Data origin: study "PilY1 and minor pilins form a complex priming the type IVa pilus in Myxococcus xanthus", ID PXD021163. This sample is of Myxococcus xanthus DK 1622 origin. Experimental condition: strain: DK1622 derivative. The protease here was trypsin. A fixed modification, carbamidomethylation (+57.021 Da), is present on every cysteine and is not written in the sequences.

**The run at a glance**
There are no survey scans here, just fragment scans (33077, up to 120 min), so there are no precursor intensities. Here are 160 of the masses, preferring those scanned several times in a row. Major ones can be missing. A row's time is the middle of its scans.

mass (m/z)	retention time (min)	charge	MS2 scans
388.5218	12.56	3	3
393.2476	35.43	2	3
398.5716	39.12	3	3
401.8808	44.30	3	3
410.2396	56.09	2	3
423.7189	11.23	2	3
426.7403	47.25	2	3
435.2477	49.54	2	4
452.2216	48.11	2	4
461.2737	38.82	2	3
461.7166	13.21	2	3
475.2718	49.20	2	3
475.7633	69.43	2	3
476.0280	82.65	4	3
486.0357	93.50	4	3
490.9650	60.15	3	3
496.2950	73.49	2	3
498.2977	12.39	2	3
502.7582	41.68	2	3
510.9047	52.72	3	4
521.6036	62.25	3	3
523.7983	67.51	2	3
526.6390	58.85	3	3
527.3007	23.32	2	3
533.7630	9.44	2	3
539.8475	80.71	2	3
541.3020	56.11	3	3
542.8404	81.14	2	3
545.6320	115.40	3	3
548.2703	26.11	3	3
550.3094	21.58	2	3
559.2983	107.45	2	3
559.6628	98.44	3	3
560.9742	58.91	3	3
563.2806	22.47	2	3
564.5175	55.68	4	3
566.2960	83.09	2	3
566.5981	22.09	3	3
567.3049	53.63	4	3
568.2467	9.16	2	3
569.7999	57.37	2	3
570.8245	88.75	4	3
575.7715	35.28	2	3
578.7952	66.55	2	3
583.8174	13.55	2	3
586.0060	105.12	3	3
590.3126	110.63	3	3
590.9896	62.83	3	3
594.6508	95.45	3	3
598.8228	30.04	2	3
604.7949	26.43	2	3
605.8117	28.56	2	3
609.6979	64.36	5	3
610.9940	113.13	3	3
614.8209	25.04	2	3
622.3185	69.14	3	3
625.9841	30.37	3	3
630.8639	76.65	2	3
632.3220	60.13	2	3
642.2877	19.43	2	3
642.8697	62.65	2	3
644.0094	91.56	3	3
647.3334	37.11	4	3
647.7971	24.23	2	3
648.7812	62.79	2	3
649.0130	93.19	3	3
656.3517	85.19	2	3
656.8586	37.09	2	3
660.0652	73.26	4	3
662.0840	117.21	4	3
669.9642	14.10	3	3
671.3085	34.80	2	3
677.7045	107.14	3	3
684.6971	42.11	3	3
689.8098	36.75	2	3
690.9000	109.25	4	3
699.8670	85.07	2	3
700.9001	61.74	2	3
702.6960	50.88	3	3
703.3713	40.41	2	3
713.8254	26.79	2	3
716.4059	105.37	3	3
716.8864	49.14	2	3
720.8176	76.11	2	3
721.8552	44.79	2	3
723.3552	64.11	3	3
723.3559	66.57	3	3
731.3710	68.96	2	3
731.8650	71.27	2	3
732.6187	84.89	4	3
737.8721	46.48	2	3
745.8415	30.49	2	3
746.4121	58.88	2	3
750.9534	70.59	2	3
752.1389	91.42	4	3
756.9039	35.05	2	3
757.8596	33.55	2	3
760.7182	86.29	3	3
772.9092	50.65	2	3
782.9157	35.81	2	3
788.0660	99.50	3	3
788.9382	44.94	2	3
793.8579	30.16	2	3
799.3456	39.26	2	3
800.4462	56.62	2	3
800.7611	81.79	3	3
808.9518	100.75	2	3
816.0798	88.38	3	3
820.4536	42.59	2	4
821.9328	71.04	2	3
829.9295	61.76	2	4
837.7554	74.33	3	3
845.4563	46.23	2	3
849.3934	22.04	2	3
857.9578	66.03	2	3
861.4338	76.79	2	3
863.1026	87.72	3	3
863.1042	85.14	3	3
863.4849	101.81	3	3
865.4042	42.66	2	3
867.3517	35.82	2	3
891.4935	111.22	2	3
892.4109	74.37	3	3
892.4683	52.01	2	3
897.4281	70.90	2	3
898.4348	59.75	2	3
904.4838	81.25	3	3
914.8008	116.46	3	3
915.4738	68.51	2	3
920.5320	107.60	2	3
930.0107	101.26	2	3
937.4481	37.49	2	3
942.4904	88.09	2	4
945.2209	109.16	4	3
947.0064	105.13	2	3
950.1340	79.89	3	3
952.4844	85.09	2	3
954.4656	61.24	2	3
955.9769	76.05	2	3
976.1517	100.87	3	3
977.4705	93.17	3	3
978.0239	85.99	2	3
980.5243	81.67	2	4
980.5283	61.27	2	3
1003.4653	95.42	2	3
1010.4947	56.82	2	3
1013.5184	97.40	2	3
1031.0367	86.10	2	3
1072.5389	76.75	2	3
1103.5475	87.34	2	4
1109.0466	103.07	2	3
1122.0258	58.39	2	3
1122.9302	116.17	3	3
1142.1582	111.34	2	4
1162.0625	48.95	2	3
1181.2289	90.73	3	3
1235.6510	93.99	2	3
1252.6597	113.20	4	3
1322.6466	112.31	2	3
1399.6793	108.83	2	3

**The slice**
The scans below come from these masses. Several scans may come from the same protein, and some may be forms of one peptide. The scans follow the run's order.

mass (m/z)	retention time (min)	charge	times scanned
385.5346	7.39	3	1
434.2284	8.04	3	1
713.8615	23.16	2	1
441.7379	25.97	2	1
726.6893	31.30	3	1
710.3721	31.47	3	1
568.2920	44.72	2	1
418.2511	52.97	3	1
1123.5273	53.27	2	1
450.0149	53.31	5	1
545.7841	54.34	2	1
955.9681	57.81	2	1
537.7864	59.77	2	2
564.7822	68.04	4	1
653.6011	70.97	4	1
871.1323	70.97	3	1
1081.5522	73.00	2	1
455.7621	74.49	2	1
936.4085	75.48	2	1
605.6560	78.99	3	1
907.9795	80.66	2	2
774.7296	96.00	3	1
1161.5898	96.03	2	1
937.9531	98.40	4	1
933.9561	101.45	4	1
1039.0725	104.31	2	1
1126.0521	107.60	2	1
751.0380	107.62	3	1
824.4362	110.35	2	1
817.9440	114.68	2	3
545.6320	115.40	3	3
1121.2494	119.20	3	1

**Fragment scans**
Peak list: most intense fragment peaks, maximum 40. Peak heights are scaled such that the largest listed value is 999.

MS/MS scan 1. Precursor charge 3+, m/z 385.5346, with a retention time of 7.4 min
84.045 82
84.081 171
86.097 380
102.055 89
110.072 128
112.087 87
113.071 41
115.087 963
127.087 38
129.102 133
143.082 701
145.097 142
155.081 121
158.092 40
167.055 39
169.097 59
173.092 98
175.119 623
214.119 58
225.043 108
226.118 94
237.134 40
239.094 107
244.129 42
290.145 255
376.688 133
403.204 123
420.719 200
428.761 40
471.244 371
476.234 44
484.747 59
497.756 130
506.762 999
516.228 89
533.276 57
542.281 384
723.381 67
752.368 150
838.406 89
Marked peaks: 175.119 -> y1 +R, 290.145 -> y2 +D, 420.719 -> y7++, 471.244 -> y8++ +T, 506.762 -> y9++ +A, 542.281 -> y10++ +A, 143.082 -> b2 +AA, 214.119 -> b3 +A, 158.092 -> y1-NH3, 752.368 -> y6-NH3, 376.688 -> y6-NH3++, 497.756 -> y9-H2O++, 533.276 -> y10-H2O++, 115.087 -> a2, 145.097 -> internal AT-CO, 155.081 -> internal AT-H2O, 169.097 -> internal AP, 173.092 -> internal AT, 226.118 -> internal AAT-H2O, 244.129 -> internal AAT, 84.045 -> Imm-E-H2O, 102.055 -> Imm-E, 112.087 -> Imm-R-NH3
Best candidate: AAATAPRPEDR (prob. 0.99)
From: Calcineurin-like phosphoesterase domain-containing protein (MXAN_6890, Q1CX68)

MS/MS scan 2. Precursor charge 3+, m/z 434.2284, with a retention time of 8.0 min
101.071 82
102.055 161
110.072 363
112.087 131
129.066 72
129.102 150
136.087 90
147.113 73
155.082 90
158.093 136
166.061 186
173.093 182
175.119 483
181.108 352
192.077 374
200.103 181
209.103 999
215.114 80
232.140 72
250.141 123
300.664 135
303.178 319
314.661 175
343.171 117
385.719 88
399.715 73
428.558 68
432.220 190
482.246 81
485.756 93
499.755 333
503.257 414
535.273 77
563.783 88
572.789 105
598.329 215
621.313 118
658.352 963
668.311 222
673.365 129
Marked peaks: 175.119 -> y1 +R, 232.140 -> y2 +G, 303.178 -> y3 +A, 432.220 -> y4 +E, 503.257 -> y5 +A, 673.365 -> y7 +GL, 572.789 -> y11++, 250.141 -> b4++, 314.661 -> b5++ +E, 343.171 -> b6++ +G, 399.715 -> b7++ +L, 499.755 -> b9++ +AE, 535.273 -> b10++ +A, 563.783 -> b11++ +G, 158.093 -> y1-NH3, 215.114 -> y2-NH3, 598.329 -> y6-H2O, 482.246 -> b4-NH3, 668.311 -> b6-NH3, 428.558 -> p-NH3+++, 101.071 -> internal AG-CO, 129.066 -> internal AG, 102.055 -> Imm-E, 112.087 -> Imm-R-NH3
Best candidate: RRGEEGLAEAGR (prob. 0.99)
From: Uncharacterized protein (MXAN_6023, Q1CZL5)

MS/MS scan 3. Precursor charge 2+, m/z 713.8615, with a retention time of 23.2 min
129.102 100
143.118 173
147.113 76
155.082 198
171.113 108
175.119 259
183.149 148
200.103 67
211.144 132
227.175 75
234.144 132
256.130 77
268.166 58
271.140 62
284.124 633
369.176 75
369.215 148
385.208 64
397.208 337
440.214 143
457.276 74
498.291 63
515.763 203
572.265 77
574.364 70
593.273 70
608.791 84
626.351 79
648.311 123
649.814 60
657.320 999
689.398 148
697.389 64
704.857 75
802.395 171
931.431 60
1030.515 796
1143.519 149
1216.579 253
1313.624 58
Marked peaks: 147.113 -> y1 +K, 234.144 -> y2 +S, 574.364 -> y5 +RAL, 689.398 -> y6 +D, 1030.515 -> y9 +PED, 515.763 -> y9++, 1216.579 -> y11 +GE, 608.791 -> y11++, 1313.624 -> y12 +P, 657.320 -> y12++, 211.144 -> b2 +IP, 268.166 -> b3 +G, 397.208 -> b4 +E, 129.102 -> y1-H2O, 648.311 -> y12-H2O++, 183.149 -> a2, 369.215 -> a4, 704.857 -> p-H2O++, 155.082 -> internal PG, 284.124 -> internal PGE
Best candidate: IPGEPEDDRALSK (prob. 0.98)
From: 2-oxoisovalerate dehydrogenase complex, E1 component, beta subunit (MXAN_4565, Q1D3P0)

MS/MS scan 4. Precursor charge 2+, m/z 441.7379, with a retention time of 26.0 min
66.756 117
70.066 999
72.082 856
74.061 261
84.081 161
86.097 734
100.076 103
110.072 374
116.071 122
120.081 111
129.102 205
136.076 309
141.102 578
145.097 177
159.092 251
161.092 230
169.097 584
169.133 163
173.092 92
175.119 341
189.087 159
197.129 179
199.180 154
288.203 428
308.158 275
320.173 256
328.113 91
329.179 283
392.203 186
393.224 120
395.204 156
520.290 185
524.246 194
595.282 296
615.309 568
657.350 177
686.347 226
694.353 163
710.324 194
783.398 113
Marked peaks: 175.119 -> y1 +R, 288.203 -> y2 +L, 615.309 -> y5 +PDD, 308.158 -> y5++, 686.347 -> y6 +A, 783.398 -> y7 +P, 392.203 -> y7++, 197.129 -> b2 +VP, 169.133 -> a2, 141.102 -> internal PA-CO, 169.097 -> internal PA, 328.113 -> internal PDD, 70.066 -> Imm-P, 72.082 -> Imm-V, 86.097 -> Imm-L/I
Best candidate: VPAPDDLR (prob. 0.99)
From: Shikimate dehydrogenase (HNV28_02055, A0A7Y4IDM8)

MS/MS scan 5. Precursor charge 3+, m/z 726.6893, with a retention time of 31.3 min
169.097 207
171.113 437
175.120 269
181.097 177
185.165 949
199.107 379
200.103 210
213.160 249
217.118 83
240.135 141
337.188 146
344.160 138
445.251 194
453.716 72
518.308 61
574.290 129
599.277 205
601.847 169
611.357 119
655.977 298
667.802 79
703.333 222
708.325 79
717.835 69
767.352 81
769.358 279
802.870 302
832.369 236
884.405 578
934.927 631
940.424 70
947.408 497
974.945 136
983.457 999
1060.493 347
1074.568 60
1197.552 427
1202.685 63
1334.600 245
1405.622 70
Marked peaks: 175.120 -> y1 +R, 445.251 -> y4 +AAQ, 574.290 -> y5 +E, 703.333 -> y6 +E, 832.369 -> y7 +E, 947.408 -> y8 +D, 1060.493 -> y9 +I, 1197.552 -> y10 +H, 599.277 -> y10++, 1334.600 -> y11 +H, 667.802 -> y11++, 1405.622 -> y12 +A, 767.352 -> y13++ +Q, 802.870 -> y14++ +A, 884.405 -> y15++ +Y, 934.927 -> y16++ +T, 983.457 -> y17++ +P, 213.160 -> b2 +LV, 974.945 -> y17-NH3++, 185.165 -> a2, 171.113 -> internal PT-CO, 181.097 -> internal PT-H2O, 199.107 -> internal PT, 200.103 -> internal AQ
Best candidate: LVPTYAQAHHIDEEEAAQR (prob. 0.99)
From: Uncharacterized protein (MXAN_6023, Q1CZL5)

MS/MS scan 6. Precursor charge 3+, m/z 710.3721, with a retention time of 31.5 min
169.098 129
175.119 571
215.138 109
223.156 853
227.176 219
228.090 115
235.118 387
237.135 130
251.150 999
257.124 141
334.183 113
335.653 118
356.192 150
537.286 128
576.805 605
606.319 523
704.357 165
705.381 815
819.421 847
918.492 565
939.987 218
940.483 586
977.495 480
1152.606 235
Marked peaks: 175.119 -> y1 +R, 537.286 -> y4 +PQH, 705.381 -> y6 +PA, 819.421 -> y7 +N, 918.492 -> y8 +V, 1152.606 -> y10 +PH, 576.805 -> y10++, 939.987 -> y17++, 251.150 -> b2 +HL, 977.495 -> b9, 606.319 -> b11++ +PH, 223.156 -> a2, 704.357 -> p-H2O+++, 169.098 -> internal PA, 235.118 -> internal PH, 237.135 -> internal HV, 257.124 -> internal GAQ, 356.192 -> internal GAQV
Best candidate: HLGAQVIEEPHVNPAPQHR (prob. 0.90)
From: Glyoxalase family protein (MXAN_1781, Q1DBE4)

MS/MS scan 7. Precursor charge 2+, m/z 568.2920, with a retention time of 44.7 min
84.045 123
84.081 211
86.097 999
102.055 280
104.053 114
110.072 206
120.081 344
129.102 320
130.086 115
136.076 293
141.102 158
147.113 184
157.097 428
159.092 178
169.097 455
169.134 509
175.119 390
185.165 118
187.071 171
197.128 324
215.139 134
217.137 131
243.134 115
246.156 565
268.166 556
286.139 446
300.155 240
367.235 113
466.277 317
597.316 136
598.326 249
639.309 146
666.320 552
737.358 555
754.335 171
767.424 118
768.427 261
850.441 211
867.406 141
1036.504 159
Marked peaks: 175.119 -> y1 +R, 246.156 -> y2 +A, 666.320 -> y6, 737.358 -> y7 +A, 850.441 -> y8 +L, 1036.504 -> y10 +GE, 157.097 -> b2 +VG, 286.139 -> b3 +E, 129.102 -> a2, 187.071 -> internal GE, 215.139 -> internal EL-CO, 243.134 -> internal EL, 300.155 -> internal GEL, 84.045 -> Imm-E-H2O, 86.097 -> Imm-L/I, 102.055 -> Imm-E, 120.081 -> Imm-F
Best candidate: VGELAGFTDAR (prob. 0.99)
From: Calcineurin-like phosphoesterase domain-containing protein (MXAN_6890, Q1CX68)
Apparently also in the isolation window: VAPVAVMPPPR [z=2] - 268.166 -> b3, 367.235 -> b4, 466.277 -> y4, 597.316 -> y5, 767.424 -> y7

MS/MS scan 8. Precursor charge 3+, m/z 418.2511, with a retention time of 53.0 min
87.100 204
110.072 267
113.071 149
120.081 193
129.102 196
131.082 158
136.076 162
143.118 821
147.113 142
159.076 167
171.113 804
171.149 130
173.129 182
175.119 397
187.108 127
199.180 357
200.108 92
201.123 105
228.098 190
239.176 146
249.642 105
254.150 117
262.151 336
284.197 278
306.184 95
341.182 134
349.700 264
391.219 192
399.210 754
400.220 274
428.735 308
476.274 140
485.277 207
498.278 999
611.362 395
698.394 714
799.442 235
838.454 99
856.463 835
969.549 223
Marked peaks: 175.119 -> y1 +R, 262.151 -> y2 +S, 399.210 -> y3 +H, 200.108 -> y3++, 498.278 -> y4 +V, 249.642 -> y4++, 611.362 -> y5 +I, 306.184 -> y5++, 698.394 -> y6 +S, 349.700 -> y6++, 799.442 -> y7 +T, 400.220 -> y7++, 856.463 -> y8 +G, 428.735 -> y8++, 969.549 -> y9 +L, 485.277 -> y9++, 171.113 -> b2 +LG, 284.197 -> b3 +I, 391.219 -> y7-H2O++, 838.454 -> y8-H2O, 476.274 -> y9-H2O++, 143.118 -> a2, 131.082 -> internal GT-CO, 159.076 -> internal GT, 173.129 -> internal SI-CO, 201.123 -> internal SI, 110.072 -> Imm-H
Best candidate: LGILGTSIVHSR (prob. 0.99)
From: Shikimate dehydrogenase (HNV28_02055, A0A7Y4IDM8)

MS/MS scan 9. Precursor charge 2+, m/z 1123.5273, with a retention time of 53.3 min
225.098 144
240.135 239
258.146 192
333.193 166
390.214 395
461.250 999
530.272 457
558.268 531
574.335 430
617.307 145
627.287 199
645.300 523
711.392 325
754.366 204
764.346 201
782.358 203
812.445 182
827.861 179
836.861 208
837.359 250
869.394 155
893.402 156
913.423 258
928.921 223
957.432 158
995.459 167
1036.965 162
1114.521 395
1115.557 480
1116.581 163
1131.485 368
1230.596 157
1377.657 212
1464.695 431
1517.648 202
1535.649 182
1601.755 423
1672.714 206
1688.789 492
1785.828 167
Marked peaks: 333.193 -> y2 +WK, 390.214 -> y3 +G, 461.250 -> y4 +A, 574.335 -> y5 +I, 711.392 -> y6 +H, 812.445 -> y7 +T, 1115.557 -> y10 +ATM, 1230.596 -> y11 +D, 1377.657 -> y12 +F, 1464.695 -> y13 +S, 1601.755 -> y14 +H, 1688.789 -> y15 +S, 913.423 -> y16++ +H, 258.146 -> b3 +GSI, 558.268 -> b5 +YH, 645.300 -> b6 +S, 782.358 -> b7 +H, 869.394 -> b8 +S, 1131.485 -> b10 +FD, 1535.649 -> b14, 1672.714 -> b15 +H, 836.861 -> b15++, 893.402 -> b16++ +I, 928.921 -> b17++ +A, 957.432 -> b18++ +G, 240.135 -> b3-H2O, 627.287 -> b6-H2O, 764.346 -> b7-H2O, 1517.648 -> b14-H2O, 827.861 -> b15-H2O++, 530.272 -> a5, 617.307 -> a6, 754.366 -> a7, 1114.521 -> p-H2O++, 225.098 -> internal HS, 837.359 -> b15++ isotope
Best candidate: GSIYHSHSFDATMTHIAGWK (prob. 0.99)
From: 2-oxoisovalerate dehydrogenase complex, E1 component, beta subunit (MXAN_4565, Q1D3P0)

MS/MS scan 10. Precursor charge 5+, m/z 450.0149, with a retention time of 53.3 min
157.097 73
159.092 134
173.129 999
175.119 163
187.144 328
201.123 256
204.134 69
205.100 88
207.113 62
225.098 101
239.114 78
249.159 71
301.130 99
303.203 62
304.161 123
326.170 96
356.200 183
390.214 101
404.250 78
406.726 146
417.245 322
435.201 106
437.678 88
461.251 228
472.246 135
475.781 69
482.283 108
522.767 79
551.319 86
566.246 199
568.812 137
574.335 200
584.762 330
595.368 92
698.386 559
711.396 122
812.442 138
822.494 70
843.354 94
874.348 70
The same neutral mass as scan 9, in a different charge state and at about the same time. Shared peaks include that scan's y3, y4, y5, y6 and y7.
Marked peaks: 390.214 -> y3 +GWK, 461.251 -> y4 +A, 574.335 -> y5 +I, 711.396 -> y6 +H, 356.200 -> y6++, 812.442 -> y7 +T, 406.726 -> y7++, 472.246 -> y8++ +M, 522.767 -> y9++ +T, 435.201 -> b8++, 566.246 -> b10++ +FD, 159.092 -> Imm-W
Best candidate: GSIYHSHSFDATMTHIAGWK (prob. 0.90)
From: 2-oxoisovalerate dehydrogenase complex, E1 component, beta subunit (MXAN_4565, Q1D3P0)

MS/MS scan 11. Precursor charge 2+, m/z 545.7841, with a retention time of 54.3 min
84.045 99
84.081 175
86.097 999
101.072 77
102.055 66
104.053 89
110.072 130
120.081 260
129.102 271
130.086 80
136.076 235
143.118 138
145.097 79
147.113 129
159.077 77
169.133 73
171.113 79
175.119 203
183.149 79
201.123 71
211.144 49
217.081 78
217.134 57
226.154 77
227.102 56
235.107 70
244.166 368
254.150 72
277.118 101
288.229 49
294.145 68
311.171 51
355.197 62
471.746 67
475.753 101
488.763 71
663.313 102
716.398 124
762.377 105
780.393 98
Marked peaks: 147.113 -> y1 +K, 244.166 -> y2 +P, 780.393 -> y6, 488.763 -> y8++ +PV, 311.171 -> b3 +NPV, 129.102 -> y1-H2O, 130.086 -> y1-NH3, 226.154 -> y2-H2O, 355.197 -> y3-H2O, 716.398 -> y6-CH4SO, 294.145 -> b3-NH3, 227.102 -> internal EP, 84.045 -> Imm-E-H2O, 84.081 -> Imm-K-NH3, 86.097 -> Imm-L/I, 102.055 -> Imm-E, 104.053 -> Imm-M, 120.081 -> Imm-F
Best candidate: NPVM[Oxidation]FLEPK (prob. 0.99)
From: 2-oxoisovalerate dehydrogenase complex, E1 component, beta subunit (MXAN_4565, Q1D3P0)

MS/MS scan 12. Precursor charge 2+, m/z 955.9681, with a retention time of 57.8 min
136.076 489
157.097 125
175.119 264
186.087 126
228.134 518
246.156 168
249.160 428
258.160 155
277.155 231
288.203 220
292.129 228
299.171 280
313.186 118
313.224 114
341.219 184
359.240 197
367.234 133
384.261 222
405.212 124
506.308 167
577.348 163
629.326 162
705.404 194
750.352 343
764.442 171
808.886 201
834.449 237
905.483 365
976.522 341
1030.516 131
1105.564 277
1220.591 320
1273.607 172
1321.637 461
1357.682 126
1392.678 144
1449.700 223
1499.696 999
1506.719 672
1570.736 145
Marked peaks: 175.119 -> y1 +R, 246.156 -> y2 +A, 359.240 -> y3 +L, 506.308 -> y4 +F, 577.348 -> y5 +A, 705.404 -> y6 +Q, 834.449 -> y7 +E, 905.483 -> y8 +A, 976.522 -> y9 +A, 1105.564 -> y10 +E, 1220.591 -> y11 +D, 1321.637 -> y12 +T, 1392.678 -> y13 +A, 1449.700 -> y14 +G, 1506.719 -> y15 +G, 277.155 -> b2 +IY, 405.212 -> b3 +Q, 808.886 -> y16-H2O++, 249.160 -> a2, 186.087 -> internal QG, 292.129 -> internal YQ, 136.076 -> Imm-Y
Best candidate: IYQGGATDEAAEQAFLAR (prob. 0.99)
From: Calcineurin-like phosphoesterase domain-containing protein (MXAN_6890, Q1CX68)

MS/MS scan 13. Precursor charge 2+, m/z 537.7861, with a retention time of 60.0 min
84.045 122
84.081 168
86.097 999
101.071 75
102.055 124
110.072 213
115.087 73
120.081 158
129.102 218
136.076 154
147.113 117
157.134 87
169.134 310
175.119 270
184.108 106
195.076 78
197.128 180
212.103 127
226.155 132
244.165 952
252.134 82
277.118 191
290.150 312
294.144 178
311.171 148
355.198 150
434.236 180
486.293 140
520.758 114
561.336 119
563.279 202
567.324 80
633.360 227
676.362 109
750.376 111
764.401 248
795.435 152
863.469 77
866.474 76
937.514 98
Compared with scan 11, the neutral mass is about 16.00 Da lighter. The peaks in common include scan 11's b3, y1 and y2. Shifted by that mass: scan 11's y6 to 764.401.
Marked peaks: 147.113 -> y1 +K, 244.165 -> y2 +P, 486.293 -> y4 +LE, 633.360 -> y5 +F, 764.401 -> y6 +M, 863.469 -> y7 +V, 212.103 -> b2 +NP, 311.171 -> b3 +V, 129.102 -> y1-H2O, 226.155 -> y2-H2O, 355.198 -> y3-H2O, 195.076 -> b2-NH3, 294.144 -> b3-NH3, 184.108 -> a2, 169.134 -> internal PV-CO, 197.128 -> internal PV, 84.045 -> Imm-E-H2O, 84.081 -> Imm-K-NH3, 86.097 -> Imm-L/I, 102.055 -> Imm-E, 120.081 -> Imm-F
Best candidate: NPVMFLEPK (prob. 0.99)
From: 2-oxoisovalerate dehydrogenase complex, E1 component, beta subunit (MXAN_4565, Q1D3P0)

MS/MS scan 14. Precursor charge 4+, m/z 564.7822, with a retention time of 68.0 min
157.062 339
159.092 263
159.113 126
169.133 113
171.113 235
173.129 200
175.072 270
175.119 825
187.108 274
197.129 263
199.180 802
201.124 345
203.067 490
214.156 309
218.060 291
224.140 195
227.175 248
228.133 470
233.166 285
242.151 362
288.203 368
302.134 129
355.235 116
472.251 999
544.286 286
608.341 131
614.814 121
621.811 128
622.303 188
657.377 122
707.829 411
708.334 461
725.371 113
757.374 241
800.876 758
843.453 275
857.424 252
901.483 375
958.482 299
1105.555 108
Marked peaks: 175.119 -> y1 +R, 472.251 -> y4 +PAE, 657.377 -> y6 +GK, 843.453 -> y7 +W, 958.482 -> y8 +D, 1105.555 -> y9 +F, 621.811 -> y10++ +H, 707.829 -> y12++ +GD, 757.374 -> y13++ +V, 800.876 -> y14++ +S, 857.424 -> y15++ +I, 203.067 -> b2 +SD, 302.134 -> b3 +V, 725.371 -> b7-H2O, 175.072 -> a2, 159.113 -> internal SV-CO, 173.129 -> internal IS-CO, 187.108 -> internal SV, 199.180 -> internal LI-CO, 201.124 -> internal IS, 214.156 -> internal QL-CO, 227.175 -> internal LI, 228.133 -> internal VQ, 242.151 -> internal QL, 355.235 -> internal QLI, 159.092 -> Imm-W, 708.334 -> y12++ isotope
Best candidate: SDVQLISVGDHFDWGKPAER (prob. 0.99)
From: Calcineurin-like phosphoesterase domain-containing protein (MXAN_6890, Q1CX68)

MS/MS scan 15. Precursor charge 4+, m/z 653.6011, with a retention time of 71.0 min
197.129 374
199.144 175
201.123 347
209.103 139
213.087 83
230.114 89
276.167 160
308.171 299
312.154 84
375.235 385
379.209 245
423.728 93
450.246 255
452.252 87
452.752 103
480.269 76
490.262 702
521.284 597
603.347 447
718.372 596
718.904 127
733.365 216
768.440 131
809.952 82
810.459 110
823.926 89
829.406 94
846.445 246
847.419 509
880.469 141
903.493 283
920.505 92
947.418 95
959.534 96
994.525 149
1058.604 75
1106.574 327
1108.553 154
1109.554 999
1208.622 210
Marked peaks: 276.167 -> y2 +TR, 375.235 -> y3 +V, 490.262 -> y4 +D, 603.347 -> y5 +L, 718.372 -> y6 +D, 847.419 -> y7 +E, 308.171 -> b3 +VAH, 379.209 -> b4 +A, 450.246 -> b5 +A, 521.284 -> b6 +A, 733.365 -> b8 +PD, 846.445 -> b9 +L, 423.728 -> b9++, 959.534 -> b10 +L, 480.269 -> b10++, 1058.604 -> b11 +V, 718.904 -> b15++, 768.440 -> b16++ +V, 829.406 -> y7-H2O, 809.952 -> b17-H2O++, 201.123 -> internal VT, 209.103 -> internal AH, 213.087 -> internal PD, 230.114 -> internal TQ, 810.459 -> b17-H2O++ isotope
Best candidate: VAHAAAPDLLVLHAGVTQEDLDVTR (prob. 0.99)
From: Calcineurin-like phosphoesterase domain-containing protein (MXAN_6890, Q1CX68)

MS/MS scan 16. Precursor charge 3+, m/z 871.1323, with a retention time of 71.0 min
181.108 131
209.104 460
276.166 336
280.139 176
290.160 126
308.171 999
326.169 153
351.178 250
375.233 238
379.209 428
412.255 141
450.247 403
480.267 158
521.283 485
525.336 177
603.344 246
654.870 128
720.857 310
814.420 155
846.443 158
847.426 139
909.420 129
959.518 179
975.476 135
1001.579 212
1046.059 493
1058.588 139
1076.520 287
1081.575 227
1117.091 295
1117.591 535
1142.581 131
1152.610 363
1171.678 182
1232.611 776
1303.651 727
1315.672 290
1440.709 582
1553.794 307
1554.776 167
Same neutral mass as scan 15, in a different charge state and at about the same time. Recurring here: scan 15's b9, b10, b10++, b11, y2, y3, y5 and y7.
Marked peaks: 276.166 -> y2 +TR, 375.233 -> y3 +V, 603.344 -> y5 +LD, 847.426 -> y7 +ED, 975.476 -> y8 +Q, 1076.520 -> y9 +T, 1232.611 -> y11 +GV, 1303.651 -> y12 +A, 1440.709 -> y13 +H, 720.857 -> y13++, 1553.794 -> y14 +L, 1046.059 -> y19++, 1081.575 -> y20++ +A, 1117.091 -> y21++ +A, 1152.610 -> y22++ +A, 308.171 -> b3 +VAH, 379.209 -> b4 +A, 450.247 -> b5 +A, 521.283 -> b6 +A, 846.443 -> b9 +PDL, 959.518 -> b10 +L, 480.267 -> b10++, 1058.588 -> b11 +V, 1171.678 -> b12 +L, 654.870 -> b13++ +H, 351.178 -> y6-NH3++, 290.160 -> b3-H2O, 181.108 -> internal AH-CO, 209.104 -> internal AH, 280.139 -> internal AHA, 326.169 -> internal PDL, 1117.591 -> y21++ isotope
Best candidate: VAHAAAPDLLVLHAGVTQEDLDVTR (prob. 0.99)
From: Calcineurin-like phosphoesterase domain-containing protein (MXAN_6890, Q1CX68)

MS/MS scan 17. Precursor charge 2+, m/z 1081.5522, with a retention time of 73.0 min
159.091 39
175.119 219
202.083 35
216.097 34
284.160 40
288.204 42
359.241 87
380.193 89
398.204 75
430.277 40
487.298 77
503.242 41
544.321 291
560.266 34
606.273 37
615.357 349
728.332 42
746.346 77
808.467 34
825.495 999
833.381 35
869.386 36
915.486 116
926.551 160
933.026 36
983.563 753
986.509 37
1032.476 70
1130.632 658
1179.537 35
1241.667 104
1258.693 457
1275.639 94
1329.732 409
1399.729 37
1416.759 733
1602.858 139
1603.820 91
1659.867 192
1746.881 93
Marked peaks: 175.119 -> y1 +R, 288.204 -> y2 +L, 359.241 -> y3 +A, 430.277 -> y4 +A, 487.298 -> y5 +G, 544.321 -> y6 +G, 615.357 -> y7 +A, 825.495 -> y9 +PI, 926.551 -> y10 +T, 983.563 -> y11 +G, 1130.632 -> y12 +F, 1258.693 -> y13 +Q, 1329.732 -> y14 +A, 1416.759 -> y15 +S, 1659.867 -> y17 +GW, 1746.881 -> y18 +S, 503.242 -> b5, 560.266 -> b6 +G, 746.346 -> b7 +W, 833.381 -> b8 +S, 1032.476 -> b10 +AQ, 1179.537 -> b11 +F, 808.467 -> y9-NH3, 1241.667 -> y13-NH3, 1399.729 -> y15-NH3, 284.160 -> b3-H2O, 398.204 -> b4-H2O, 728.332 -> b7-H2O, 202.083 -> internal NS, 216.097 -> internal TN, 159.091 -> Imm-W
Best candidate: VTTNSGWSAQFGTPIAGGAALR (prob. 0.99)
From: Decarboxylase, pyridoxal-dependent (MXAN_2358, Q1D9U5)

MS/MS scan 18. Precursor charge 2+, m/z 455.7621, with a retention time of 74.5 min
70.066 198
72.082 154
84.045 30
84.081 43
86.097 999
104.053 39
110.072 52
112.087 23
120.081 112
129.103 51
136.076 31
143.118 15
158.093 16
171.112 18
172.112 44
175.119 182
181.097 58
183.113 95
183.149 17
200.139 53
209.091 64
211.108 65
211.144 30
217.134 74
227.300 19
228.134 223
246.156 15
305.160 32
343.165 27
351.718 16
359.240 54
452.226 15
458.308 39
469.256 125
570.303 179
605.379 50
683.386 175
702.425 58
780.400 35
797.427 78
Marked peaks: 175.119 -> y1 +R, 469.256 -> y3 +FF, 570.303 -> y4 +T, 683.386 -> y5 +L, 797.427 -> y6 +N, 228.134 -> b2 +LN, 158.093 -> y1-NH3, 305.160 -> y2-NH3, 452.226 -> y3-NH3, 780.400 -> y6-NH3, 211.108 -> b2-NH3, 200.139 -> a2, 86.097 -> Imm-L/I, 112.087 -> Imm-R-NH3, 120.081 -> Imm-F
Best candidate: LNLTFFR (prob. 0.99)
From: Decarboxylase, pyridoxal-dependent (MXAN_2358, Q1D9U5)

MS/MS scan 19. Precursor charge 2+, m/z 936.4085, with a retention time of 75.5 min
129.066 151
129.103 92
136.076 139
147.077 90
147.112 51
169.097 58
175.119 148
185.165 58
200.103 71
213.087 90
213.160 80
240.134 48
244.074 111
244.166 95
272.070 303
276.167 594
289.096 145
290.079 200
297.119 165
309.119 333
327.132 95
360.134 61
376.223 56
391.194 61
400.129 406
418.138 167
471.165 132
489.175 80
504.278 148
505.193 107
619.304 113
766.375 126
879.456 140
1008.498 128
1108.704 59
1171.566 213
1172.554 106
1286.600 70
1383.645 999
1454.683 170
Marked peaks: 175.119 -> y1 +R, 276.167 -> y2 +T, 391.194 -> y3 +D, 504.278 -> y4 +L, 619.304 -> y5 +D, 766.375 -> y6 +F, 879.456 -> y7 +L, 1008.498 -> y8 +E, 1171.566 -> y9 +Y, 1286.600 -> y10 +D, 1383.645 -> y11 +P, 1454.683 -> y12 +A, 290.079 -> b2 +EC, 418.138 -> b3 +Q, 489.175 -> b4 +A, 272.070 -> b2-H2O, 400.129 -> b3-H2O, 471.165 -> b4-H2O, 169.097 -> internal AP, 200.103 -> internal QA, 213.087 -> internal PD, 289.096 -> internal CQ, 360.134 -> internal CQA, 505.193 -> internal PDYE, 136.076 -> Imm-Y
Best candidate: ECQAPDYELFDLDTR (prob. 0.99)
From: Calcineurin-like phosphoesterase domain-containing protein (MXAN_6890, Q1CX68)

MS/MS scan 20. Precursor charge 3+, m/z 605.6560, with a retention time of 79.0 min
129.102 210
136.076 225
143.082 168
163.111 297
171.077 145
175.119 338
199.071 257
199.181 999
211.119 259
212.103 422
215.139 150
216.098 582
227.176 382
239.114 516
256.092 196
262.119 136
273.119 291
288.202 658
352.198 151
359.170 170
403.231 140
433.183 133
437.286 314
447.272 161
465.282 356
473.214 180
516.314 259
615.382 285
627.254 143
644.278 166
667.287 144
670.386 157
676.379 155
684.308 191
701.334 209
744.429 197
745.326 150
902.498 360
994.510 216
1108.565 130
Marked peaks: 175.119 -> y1 +R, 288.202 -> y2 +L, 403.231 -> y3 +D, 516.314 -> y4 +I, 615.382 -> y5 +V, 744.429 -> y6 +E, 902.498 -> y8 +SA, 143.082 -> b2 +AA
Best candidate: AAETLAADGISAEVIDLR (prob. 0.90)
From: 2-oxoisovalerate dehydrogenase complex, E1 component, beta subunit (MXAN_4565, Q1D3P0)

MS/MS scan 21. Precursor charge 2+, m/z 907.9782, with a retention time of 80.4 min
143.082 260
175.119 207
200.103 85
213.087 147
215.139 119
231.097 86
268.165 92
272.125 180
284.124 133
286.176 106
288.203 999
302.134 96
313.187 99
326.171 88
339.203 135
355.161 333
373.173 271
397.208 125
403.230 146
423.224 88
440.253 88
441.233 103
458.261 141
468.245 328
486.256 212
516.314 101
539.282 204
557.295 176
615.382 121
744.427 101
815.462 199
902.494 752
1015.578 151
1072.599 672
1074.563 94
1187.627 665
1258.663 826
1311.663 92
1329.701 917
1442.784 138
Same neutral mass as scan 20, in a different charge state. The peaks in common include that scan's b2, y1, y2, y3, y4, y5, y6 and y8.
Marked peaks: 175.119 -> y1 +R, 288.203 -> y2 +L, 403.230 -> y3 +D, 516.314 -> y4 +I, 615.382 -> y5 +V, 744.427 -> y6 +E, 815.462 -> y7 +A, 902.494 -> y8 +S, 1015.578 -> y9 +I, 1072.599 -> y10 +G, 1187.627 -> y11 +D, 1258.663 -> y12 +A, 1329.701 -> y13 +A, 1442.784 -> y14 +L, 143.082 -> b2 +AA, 272.125 -> b3 +E, 373.173 -> b4 +T, 486.256 -> b5 +L, 557.295 -> b6 +A, 355.161 -> b4-H2O, 468.245 -> b5-H2O, 539.282 -> b6-H2O, 458.261 -> a5, 213.087 -> internal ET-H2O, 215.139 -> internal TL, 231.097 -> internal ET, 268.165 -> internal TLA-H2O, 284.124 -> internal AET-H2O, 286.176 -> internal TLA, 302.134 -> internal AET
Best candidate: AAETLAADGISAEVIDLR (prob. 0.99)
From: 2-oxoisovalerate dehydrogenase complex, E1 component, beta subunit (MXAN_4565, Q1D3P0)

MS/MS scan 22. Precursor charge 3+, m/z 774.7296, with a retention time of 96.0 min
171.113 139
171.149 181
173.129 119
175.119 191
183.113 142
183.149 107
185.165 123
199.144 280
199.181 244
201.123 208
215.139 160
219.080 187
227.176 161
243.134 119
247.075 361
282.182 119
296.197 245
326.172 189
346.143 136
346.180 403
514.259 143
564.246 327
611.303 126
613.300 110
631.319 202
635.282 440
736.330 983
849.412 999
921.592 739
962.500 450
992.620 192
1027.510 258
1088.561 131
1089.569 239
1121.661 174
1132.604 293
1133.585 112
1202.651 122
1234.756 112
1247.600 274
Marked peaks: 564.246 -> y4, 635.282 -> y5 +A, 736.330 -> y6 +T, 849.412 -> y7 +I, 962.500 -> y8 +L, 1132.604 -> y10 +GL, 199.144 -> b2 +VV, 346.180 -> b3 +M[Oxidation], 1027.510 -> b10, 1247.600 -> b12 +YG, 282.182 -> b3-CH4SO, 613.300 -> b6-H2O, 171.149 -> a2, 171.113 -> internal GL, 199.181 -> internal LL-CO, 215.139 -> internal IT, 227.176 -> internal LL, 326.172 -> internal PLD, 611.303 -> internal PSTPLD
Best candidate: VVM[Oxidation]PSTPLDAYGLLITACQEK (prob. 0.99)
From: 2-oxoisovalerate dehydrogenase complex, E1 component, beta subunit (MXAN_4565, Q1D3P0)

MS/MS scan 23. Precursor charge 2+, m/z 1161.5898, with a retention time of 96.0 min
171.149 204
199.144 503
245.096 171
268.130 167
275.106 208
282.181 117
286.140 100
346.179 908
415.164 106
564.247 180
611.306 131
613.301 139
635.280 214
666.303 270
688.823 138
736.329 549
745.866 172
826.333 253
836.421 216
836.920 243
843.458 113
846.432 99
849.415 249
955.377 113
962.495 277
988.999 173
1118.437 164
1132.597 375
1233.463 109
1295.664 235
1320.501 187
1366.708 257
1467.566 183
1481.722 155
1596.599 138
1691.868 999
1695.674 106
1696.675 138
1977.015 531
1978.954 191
Same neutral mass as scan 22, at another charge and at about the same time. Recurring here: that scan's b2, b3, y4, y5, y6, y7, y8 and y10.
Marked peaks: 564.247 -> y4, 635.280 -> y5 +A, 736.329 -> y6 +T, 849.415 -> y7 +I, 962.495 -> y8 +L, 1132.597 -> y10 +GL, 1295.664 -> y11 +Y, 1366.708 -> y12 +A, 1481.722 -> y13 +D, 1691.868 -> y15 +PL, 846.432 -> y15++, 1977.015 -> y18 +PST, 988.999 -> y18++, 199.144 -> b2 +VV, 346.179 -> b3 +M[Oxidation], 282.181 -> b3-CH4SO, 613.301 -> b6-H2O, 171.149 -> a2, 245.096 -> internal M[Oxidation]P, 268.130 -> internal PST-H2O, 286.140 -> internal PST, 611.306 -> internal PSTPLD
Best candidate: VVM[Oxidation]PSTPLDAYGLLITACQEK (prob. 0.99)
From: 2-oxoisovalerate dehydrogenase complex, E1 component, beta subunit (MXAN_4565, Q1D3P0)

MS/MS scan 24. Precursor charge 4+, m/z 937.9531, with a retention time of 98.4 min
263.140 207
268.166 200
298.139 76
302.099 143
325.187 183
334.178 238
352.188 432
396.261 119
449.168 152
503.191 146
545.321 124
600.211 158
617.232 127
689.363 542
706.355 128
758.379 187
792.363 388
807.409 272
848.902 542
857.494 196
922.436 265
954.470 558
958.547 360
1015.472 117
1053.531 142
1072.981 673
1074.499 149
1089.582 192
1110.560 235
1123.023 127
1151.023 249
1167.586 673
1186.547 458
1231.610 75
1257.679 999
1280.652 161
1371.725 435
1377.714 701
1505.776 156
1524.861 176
Marked peaks: 706.355 -> y6, 807.409 -> y7 +T, 954.470 -> y8 +F, 1053.531 -> y9 +V, 1110.560 -> y10 +G, 1167.586 -> y11 +G, 1280.652 -> y12 +L, 1377.714 -> y13 +P, 689.363 -> y13++, 1505.776 -> y15 +GA, 792.363 -> b14++, 848.902 -> b15++ +I, 922.436 -> b16++ +F, 1015.472 -> b18++ +GE, 1072.981 -> b19++ +D, 1151.023 -> b21++ +VG, 1186.547 -> b22++ +A, 268.166 -> b3-CH4SO, 302.099 -> internal GED, 325.187 -> internal VGAP, 449.168 -> internal FGED
Best candidate: M[Oxidation]ALHYAEEHLGVTDIFGEDVGAPLGGVFTCTQGLK (prob. 0.90)
From: 2-oxoisovalerate dehydrogenase complex, E1 component, beta subunit (MXAN_4565, Q1D3P0)
Apparently also in the isolation window: GADCVNPAMTGALAALWR [z=2] - 503.191 -> b5, 545.321 -> y4, 617.232 -> b6, 857.494 -> y8, 958.547 -> y9, 1089.582 -> y10, 1257.679 -> y12, 1371.725 -> y13

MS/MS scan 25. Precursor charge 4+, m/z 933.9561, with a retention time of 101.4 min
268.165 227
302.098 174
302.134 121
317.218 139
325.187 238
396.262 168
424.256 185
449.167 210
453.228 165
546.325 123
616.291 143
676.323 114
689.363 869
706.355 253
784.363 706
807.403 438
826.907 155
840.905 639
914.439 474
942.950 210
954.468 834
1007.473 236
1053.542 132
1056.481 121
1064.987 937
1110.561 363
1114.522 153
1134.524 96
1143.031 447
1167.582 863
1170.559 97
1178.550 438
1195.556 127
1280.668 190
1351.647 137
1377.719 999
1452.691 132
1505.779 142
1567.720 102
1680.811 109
Compared with scan 24, this peptide measures about 15.99 Da lighter. Shared peaks include that scan's y8, y9, y10, y11, y12, y13, y13++ and y15. Shifted by that mass, divided by the ion's charge: scan 24's b14++ to 784.363, b15++ to 840.905, b16++ to 914.439, b18++ to 1007.473, b19++ to 1064.987.
Marked peaks: 317.218 -> y3 +GLK, 546.325 -> y5 +TQ, 706.355 -> y6 +C, 807.403 -> y7 +T, 954.468 -> y8 +F, 1053.542 -> y9 +V, 1110.561 -> y10 +G, 1167.582 -> y11 +G, 1280.668 -> y12 +L, 1377.719 -> y13 +P, 689.363 -> y13++, 1505.779 -> y15 +GA, 453.228 -> b4, 616.291 -> b5 +Y, 1195.556 -> b10, 1351.647 -> b12 +GV, 676.323 -> b12++, 1452.691 -> b13 +T, 1567.720 -> b14 +D, 784.363 -> b14++, 1680.811 -> b15 +I, 840.905 -> b15++, 914.439 -> b16++ +F, 942.950 -> b17++ +G, 1007.473 -> b18++ +E, 1064.987 -> b19++ +D, 1114.522 -> b20++ +V, 1143.031 -> b21++ +G, 1178.550 -> b22++ +A, 268.165 -> internal PLG, 302.098 -> internal GED, 325.187 -> internal VGAP, 424.256 -> internal PLGGV, 449.167 -> internal FGED
Best candidate: MALHYAEEHLGVTDIFGEDVGAPLGGVFTCTQGLK (prob. 0.99)
From: 2-oxoisovalerate dehydrogenase complex, E1 component, beta subunit (MXAN_4565, Q1D3P0)

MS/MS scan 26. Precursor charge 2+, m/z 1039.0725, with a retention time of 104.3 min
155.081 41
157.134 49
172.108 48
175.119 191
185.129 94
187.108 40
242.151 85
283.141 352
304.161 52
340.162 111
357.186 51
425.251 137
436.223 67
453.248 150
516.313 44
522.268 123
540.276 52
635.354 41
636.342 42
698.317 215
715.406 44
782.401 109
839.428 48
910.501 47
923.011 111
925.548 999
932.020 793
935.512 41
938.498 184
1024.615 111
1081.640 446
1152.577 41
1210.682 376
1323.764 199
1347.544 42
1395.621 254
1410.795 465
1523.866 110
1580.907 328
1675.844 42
Marked peaks: 175.119 -> y1 +R, 304.161 -> y2 +E, 516.313 -> y4 +LV, 715.406 -> y6 +AQ, 925.548 -> y8 +PL, 1024.615 -> y9 +V, 1081.640 -> y10 +G, 1210.682 -> y11 +E, 1323.764 -> y12 +L, 1410.795 -> y13 +S, 1523.866 -> y14 +L, 1580.907 -> y15 +G, 932.020 -> y18++ +PGQ, 1152.577 -> b12, 923.011 -> y18-H2O++, 187.108 -> a2, 155.081 -> internal PG, 157.134 -> internal LA-CO, 185.129 -> internal LA, 242.151 -> internal QL, 283.141 -> internal PGQ, 340.162 -> internal PGQG, 453.248 -> internal PGQGL, 540.276 -> internal PGQGLS
Best candidate: DVPGQGLSLEGVPLAQLVER (prob. 0.99)
From: Decarboxylase, pyridoxal-dependent (MXAN_2358, Q1D9U5)

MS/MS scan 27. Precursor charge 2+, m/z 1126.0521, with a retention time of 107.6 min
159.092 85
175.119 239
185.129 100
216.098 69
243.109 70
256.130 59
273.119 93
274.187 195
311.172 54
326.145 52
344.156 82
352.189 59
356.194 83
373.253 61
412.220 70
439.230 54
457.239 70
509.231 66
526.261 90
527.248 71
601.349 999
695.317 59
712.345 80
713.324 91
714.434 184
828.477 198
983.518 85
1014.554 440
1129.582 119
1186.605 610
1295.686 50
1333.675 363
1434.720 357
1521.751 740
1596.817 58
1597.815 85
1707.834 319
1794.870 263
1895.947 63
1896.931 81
Marked peaks: 175.119 -> y1 +R, 274.187 -> y2 +V, 373.253 -> y3 +V, 601.349 -> y5 +PM, 714.434 -> y6 +L, 828.477 -> y7 +N, 1014.554 -> y8 +W, 1129.582 -> y9 +D, 1186.605 -> y10 +G, 1333.675 -> y11 +F, 1434.720 -> y12 +T, 1521.751 -> y13 +S, 1707.834 -> y14 +W, 1794.870 -> y15 +S, 185.129 -> b2 +LA, 356.194 -> b4 +GN, 457.239 -> b5 +T, 439.230 -> b5-H2O, 526.261 -> b6-H2O, 527.248 -> b6-NH3, 712.345 -> b7-H2O, 713.324 -> b7-NH3, 216.098 -> internal NT, 243.109 -> internal AGN, 273.119 -> internal GNT, 344.156 -> internal AGNT, 159.092 -> Imm-W
Best candidate: LAGNTSWSTFGDWNLPMVVR (prob. 0.99)
From: 2-oxoisovalerate dehydrogenase complex, E1 component, beta subunit (MXAN_4565, Q1D3P0)

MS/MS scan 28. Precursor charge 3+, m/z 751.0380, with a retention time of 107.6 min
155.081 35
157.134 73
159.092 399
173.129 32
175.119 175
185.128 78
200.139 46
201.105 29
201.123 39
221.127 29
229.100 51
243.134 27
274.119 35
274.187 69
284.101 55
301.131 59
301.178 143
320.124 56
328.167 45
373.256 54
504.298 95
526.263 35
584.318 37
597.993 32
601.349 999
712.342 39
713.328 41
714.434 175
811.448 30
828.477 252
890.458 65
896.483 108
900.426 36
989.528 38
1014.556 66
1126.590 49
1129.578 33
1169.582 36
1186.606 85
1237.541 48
Same neutral mass as scan 27, in a different charge state and at about the same time. Recurring here: that scan's y2, y3, y5, y6, y7, y8, y9 and y10.
Marked peaks: 175.119 -> y1 +R, 274.187 -> y2 +V, 373.256 -> y3 +V, 504.298 -> y4 +M, 601.349 -> y5 +P, 301.178 -> y5++, 714.434 -> y6 +L, 828.477 -> y7 +N, 1014.556 -> y8 +W, 1129.578 -> y9 +D, 1186.606 -> y10 +G, 185.128 -> b2 +LA, 1237.541 -> b12, 584.318 -> y5-NH3, 811.448 -> y7-NH3, 1169.582 -> y10-NH3, 526.263 -> b6-H2O, 712.342 -> b7-H2O, 713.328 -> b7-NH3, 900.426 -> b9-H2O, 157.134 -> a2, 201.105 -> internal PM-CO, 229.100 -> internal PM, 274.119 -> internal SW, 301.131 -> internal WN, 320.124 -> internal FGD, 328.167 -> internal PMV, 159.092 -> Imm-W
Best candidate: LAGNTSWSTFGDWNLPMVVR (prob. 0.99)
From: 2-oxoisovalerate dehydrogenase complex, E1 component, beta subunit (MXAN_4565, Q1D3P0)

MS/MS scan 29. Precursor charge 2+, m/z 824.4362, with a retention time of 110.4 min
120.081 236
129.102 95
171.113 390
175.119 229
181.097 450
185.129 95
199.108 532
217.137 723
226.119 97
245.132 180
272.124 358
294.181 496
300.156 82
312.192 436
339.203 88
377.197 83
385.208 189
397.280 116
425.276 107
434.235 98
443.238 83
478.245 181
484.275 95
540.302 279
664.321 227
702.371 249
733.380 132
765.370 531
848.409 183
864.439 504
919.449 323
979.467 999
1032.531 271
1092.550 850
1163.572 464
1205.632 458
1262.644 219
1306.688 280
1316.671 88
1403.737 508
Marked peaks: 175.119 -> y1 +R, 377.197 -> y3 +AM, 478.245 -> y4 +T, 664.321 -> y5 +W, 765.370 -> y6 +T, 864.439 -> y7 +V, 979.467 -> y8 +D, 1092.550 -> y9 +L, 1205.632 -> y10 +L, 1306.688 -> y11 +T, 1403.737 -> y12 +P, 702.371 -> y12++, 245.132 -> b2 +ML, 217.137 -> a2, 171.113 -> internal PT-CO, 181.097 -> internal PT-H2O, 199.108 -> internal PT, 294.181 -> internal LPT-H2O, 312.192 -> internal LPT, 425.276 -> internal LPTL, 540.302 -> internal PTLLD
Best candidate: MLPTLLDVTWTAMR (prob. 0.99)
From: Uncharacterized protein (MXAN_6023, Q1CZL5)

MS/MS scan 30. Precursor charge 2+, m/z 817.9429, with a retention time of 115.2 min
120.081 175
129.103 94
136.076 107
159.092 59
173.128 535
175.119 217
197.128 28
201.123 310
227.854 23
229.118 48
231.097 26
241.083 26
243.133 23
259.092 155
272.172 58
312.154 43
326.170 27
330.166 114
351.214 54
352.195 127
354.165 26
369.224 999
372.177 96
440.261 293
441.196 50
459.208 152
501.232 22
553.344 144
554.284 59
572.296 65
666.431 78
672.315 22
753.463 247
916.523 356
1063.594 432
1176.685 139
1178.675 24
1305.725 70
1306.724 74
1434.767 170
Marked peaks: 175.119 -> y1 +R, 272.172 -> y2 +P, 369.224 -> y3 +P, 440.261 -> y4 +A, 553.344 -> y5 +L, 666.431 -> y6 +L, 753.463 -> y7 +S, 916.523 -> y8 +Y, 1063.594 -> y9 +F, 1176.685 -> y10 +L, 1305.725 -> y11 +E, 1434.767 -> y12 +E, 201.123 -> b2 +TV, 330.166 -> b3 +E, 459.208 -> b4 +E, 572.296 -> b5 +L, 351.214 -> y3-H2O, 352.195 -> y3-NH3, 312.154 -> b3-H2O, 441.196 -> b4-H2O, 554.284 -> b5-H2O, 173.128 -> a2, 229.118 -> internal VE, 231.097 -> internal EE-CO, 241.083 -> internal EE-H2O, 243.133 -> internal EL, 259.092 -> internal EE, 354.165 -> internal EEL-H2O, 372.177 -> internal EEL, 120.081 -> Imm-F, 136.076 -> Imm-Y, 1306.724 -> y11 isotope
Best candidate: TVEELFYSLLAPPR (prob. 0.99)
From: 2-oxoisovalerate dehydrogenase complex, E1 component, beta subunit (MXAN_4565, Q1D3P0)

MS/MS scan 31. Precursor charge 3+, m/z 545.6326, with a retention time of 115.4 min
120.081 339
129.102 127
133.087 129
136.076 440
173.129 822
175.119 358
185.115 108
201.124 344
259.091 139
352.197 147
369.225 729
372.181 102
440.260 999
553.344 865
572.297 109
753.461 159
The same neutral mass as scan 30, at another charge and at about the same time. The peaks in common include that scan's b2, b5, y1, y3, y4, y5 and y7.
Marked peaks: 175.119 -> y1 +R, 369.225 -> y3 +PP, 185.115 -> y3++, 440.260 -> y4 +A, 553.344 -> y5 +L, 753.461 -> y7 +SL, 201.124 -> b2 +TV, 572.297 -> b5 +EEL, 352.197 -> y3-NH3, 173.129 -> a2, 259.091 -> internal EE, 120.081 -> Imm-F, 136.076 -> Imm-Y
Best candidate: TVEELFYSLLAPPR (prob. 0.99)
From: 2-oxoisovalerate dehydrogenase complex, E1 component, beta subunit (MXAN_4565, Q1D3P0)

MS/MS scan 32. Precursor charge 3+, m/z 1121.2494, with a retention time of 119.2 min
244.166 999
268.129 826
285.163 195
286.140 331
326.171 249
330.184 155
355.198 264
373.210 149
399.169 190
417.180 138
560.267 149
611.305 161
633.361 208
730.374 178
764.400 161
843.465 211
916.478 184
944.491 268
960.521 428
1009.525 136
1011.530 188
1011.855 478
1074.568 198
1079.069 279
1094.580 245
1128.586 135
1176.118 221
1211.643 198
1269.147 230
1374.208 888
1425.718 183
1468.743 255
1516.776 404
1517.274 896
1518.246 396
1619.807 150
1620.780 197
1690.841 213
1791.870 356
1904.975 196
Compared with scan 13, this peptide measures about 2287.17 Da heavier. Recurring here: that scan's y2, y5 and y6.
Marked peaks: 244.166 -> y2 +PK, 373.210 -> y3 +E, 633.361 -> y5 +FL, 764.400 -> y6 +M, 960.521 -> y8 +PV, 1074.568 -> y9 +N, 730.374 -> y12++ +QEK, 1619.807 -> y13 +C, 1690.841 -> y14 +A, 1791.870 -> y15 +T, 1904.975 -> y16 +I, 1009.525 -> y17++ +L, 1094.580 -> y19++ +GL, 1176.118 -> y20++ +Y, 1211.643 -> y21++ +A, 1269.147 -> y22++ +D, 1374.208 -> y24++ +PL, 1516.776 -> y27++ +PST, 330.184 -> b3 +VVM, 1011.530 -> b10, 355.198 -> y3-H2O, 268.129 -> internal PST-H2O, 286.140 -> internal PST, 326.171 -> internal PLD, 417.180 -> internal MPST, 611.305 -> internal PSTPLD, 1517.274 -> y27++ isotope
Best candidate: VVMPSTPLDAYGLLITACQEKNPVMFLEPK (prob. 0.99)
From: 2-oxoisovalerate dehydrogenase complex, E1 component, beta subunit (MXAN_4565, Q1D3P0)

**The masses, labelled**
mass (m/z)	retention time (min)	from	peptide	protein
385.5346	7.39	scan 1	AAATAPRPEDR	Calcineurin-like phosphoesterase domain-containing protein (Q1CX68)
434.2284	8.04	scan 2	RRGEEGLAEAGR	Uncharacterized protein (Q1CZL5)
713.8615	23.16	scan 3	IPGEPEDDRALSK	2-oxoisovalerate dehydrogenase complex, E1 component, beta subunit (Q1D3P0)
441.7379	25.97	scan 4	VPAPDDLR	Shikimate dehydrogenase (A0A7Y4IDM8)
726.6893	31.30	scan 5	LVPTYAQAHHIDEEEAAQR	Uncharacterized protein (Q1CZL5)
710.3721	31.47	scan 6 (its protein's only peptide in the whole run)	HLGAQVIEEPHVNPAPQHR	Glyoxalase family protein (Q1DBE4) (rests on one peptide)
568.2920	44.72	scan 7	VGELAGFTDAR	Calcineurin-like phosphoesterase domain-containing protein (Q1CX68)
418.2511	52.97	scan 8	LGILGTSIVHSR	Shikimate dehydrogenase (A0A7Y4IDM8)
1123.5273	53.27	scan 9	GSIYHSHSFDATMTHIAGWK	2-oxoisovalerate dehydrogenase complex, E1 component, beta subunit (Q1D3P0)
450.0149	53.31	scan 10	GSIYHSHSFDATMTHIAGWK	2-oxoisovalerate dehydrogenase complex, E1 component, beta subunit (Q1D3P0)
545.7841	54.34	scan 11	NPVM[Oxidation]FLEPK	2-oxoisovalerate dehydrogenase complex, E1 component, beta subunit (Q1D3P0)
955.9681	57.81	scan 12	IYQGGATDEAAEQAFLAR	Calcineurin-like phosphoesterase domain-containing protein (Q1CX68)
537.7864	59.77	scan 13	NPVMFLEPK	2-oxoisovalerate dehydrogenase complex, E1 component, beta subunit (Q1D3P0)
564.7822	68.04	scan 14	SDVQLISVGDHFDWGKPAER	Calcineurin-like phosphoesterase domain-containing protein (Q1CX68)
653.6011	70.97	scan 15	VAHAAAPDLLVLHAGVTQEDLDVTR	Calcineurin-like phosphoesterase domain-containing protein (Q1CX68)
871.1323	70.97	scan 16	VAHAAAPDLLVLHAGVTQEDLDVTR	Calcineurin-like phosphoesterase domain-containing protein (Q1CX68)
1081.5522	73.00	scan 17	VTTNSGWSAQFGTPIAGGAALR	Decarboxylase, pyridoxal-dependent (Q1D9U5)
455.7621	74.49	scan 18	LNLTFFR	Decarboxylase, pyridoxal-dependent (Q1D9U5)
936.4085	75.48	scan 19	ECQAPDYELFDLDTR	Calcineurin-like phosphoesterase domain-containing protein (Q1CX68)
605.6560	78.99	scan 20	AAETLAADGISAEVIDLR	2-oxoisovalerate dehydrogenase complex, E1 component, beta subunit (Q1D3P0)
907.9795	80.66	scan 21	AAETLAADGISAEVIDLR	2-oxoisovalerate dehydrogenase complex, E1 component, beta subunit (Q1D3P0)
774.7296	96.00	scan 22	VVM[Oxidation]PSTPLDAYGLLITACQEK	2-oxoisovalerate dehydrogenase complex, E1 component, beta subunit (Q1D3P0)
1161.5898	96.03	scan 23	VVM[Oxidation]PSTPLDAYGLLITACQEK	2-oxoisovalerate dehydrogenase complex, E1 component, beta subunit (Q1D3P0)
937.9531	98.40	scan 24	M[Oxidation]ALHYAEEHLGVTDIFGEDVGAPLGGVFTCTQGLK	2-oxoisovalerate dehydrogenase complex, E1 component, beta subunit (Q1D3P0)
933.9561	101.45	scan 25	MALHYAEEHLGVTDIFGEDVGAPLGGVFTCTQGLK	2-oxoisovalerate dehydrogenase complex, E1 component, beta subunit (Q1D3P0)
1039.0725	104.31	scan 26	DVPGQGLSLEGVPLAQLVER	Decarboxylase, pyridoxal-dependent (Q1D9U5)
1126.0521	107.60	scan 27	LAGNTSWSTFGDWNLPMVVR	2-oxoisovalerate dehydrogenase complex, E1 component, beta subunit (Q1D3P0)
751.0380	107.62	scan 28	LAGNTSWSTFGDWNLPMVVR	2-oxoisovalerate dehydrogenase complex, E1 component, beta subunit (Q1D3P0)
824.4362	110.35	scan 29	MLPTLLDVTWTAMR	Uncharacterized protein (Q1CZL5)
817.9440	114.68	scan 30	TVEELFYSLLAPPR	2-oxoisovalerate dehydrogenase complex, E1 component, beta subunit (Q1D3P0)
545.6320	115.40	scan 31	TVEELFYSLLAPPR	2-oxoisovalerate dehydrogenase complex, E1 component, beta subunit (Q1D3P0)
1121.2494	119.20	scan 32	VVMPSTPLDAYGLLITACQEKNPVMFLEPK	2-oxoisovalerate dehydrogenase complex, E1 component, beta subunit (Q1D3P0)

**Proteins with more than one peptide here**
- Scans 1, 7, 12, 14, 15, 16 and 19: 6 peptides of Calcineurin-like phosphoesterase domain-containing protein (MXAN_6890, Q1CX68). These scans cover residues 66-85, 119-129, 140-157, 193-217 and 364-389 of its 389 residues.
- Scans 2, 5 and 29: 3 peptides of Uncharacterized protein (MXAN_6023, Q1CZL5). These scans cover residues 24-42, 51-64 and 129-140 of its 150 residues.
- Scans 3, 9, 10, 11, 13, 20, 21, 22, 23, 24, 25, 27, 28, 30, 31 and 32: 9 peptides of 2-oxoisovalerate dehydrogenase complex, E1 component, beta subunit (MXAN_4565, Q1D3P0). These scans cover residues 10-44, 89-108, 117-166, 177-189, 243-260 and 300-313 of its 352 residues.
- Scans 4 and 8: 2 peptides of Shikimate dehydrogenase (HNV28_02055, A0A7Y4IDM8). These scans cover residues 219-230 and 364-371 of its 423 residues.
- Scans 17, 18 and 26: 3 peptides of Decarboxylase, pyridoxal-dependent (MXAN_2358, Q1D9U5). These scans cover residues 43-62, 190-211 and 287-293 of its 480 residues.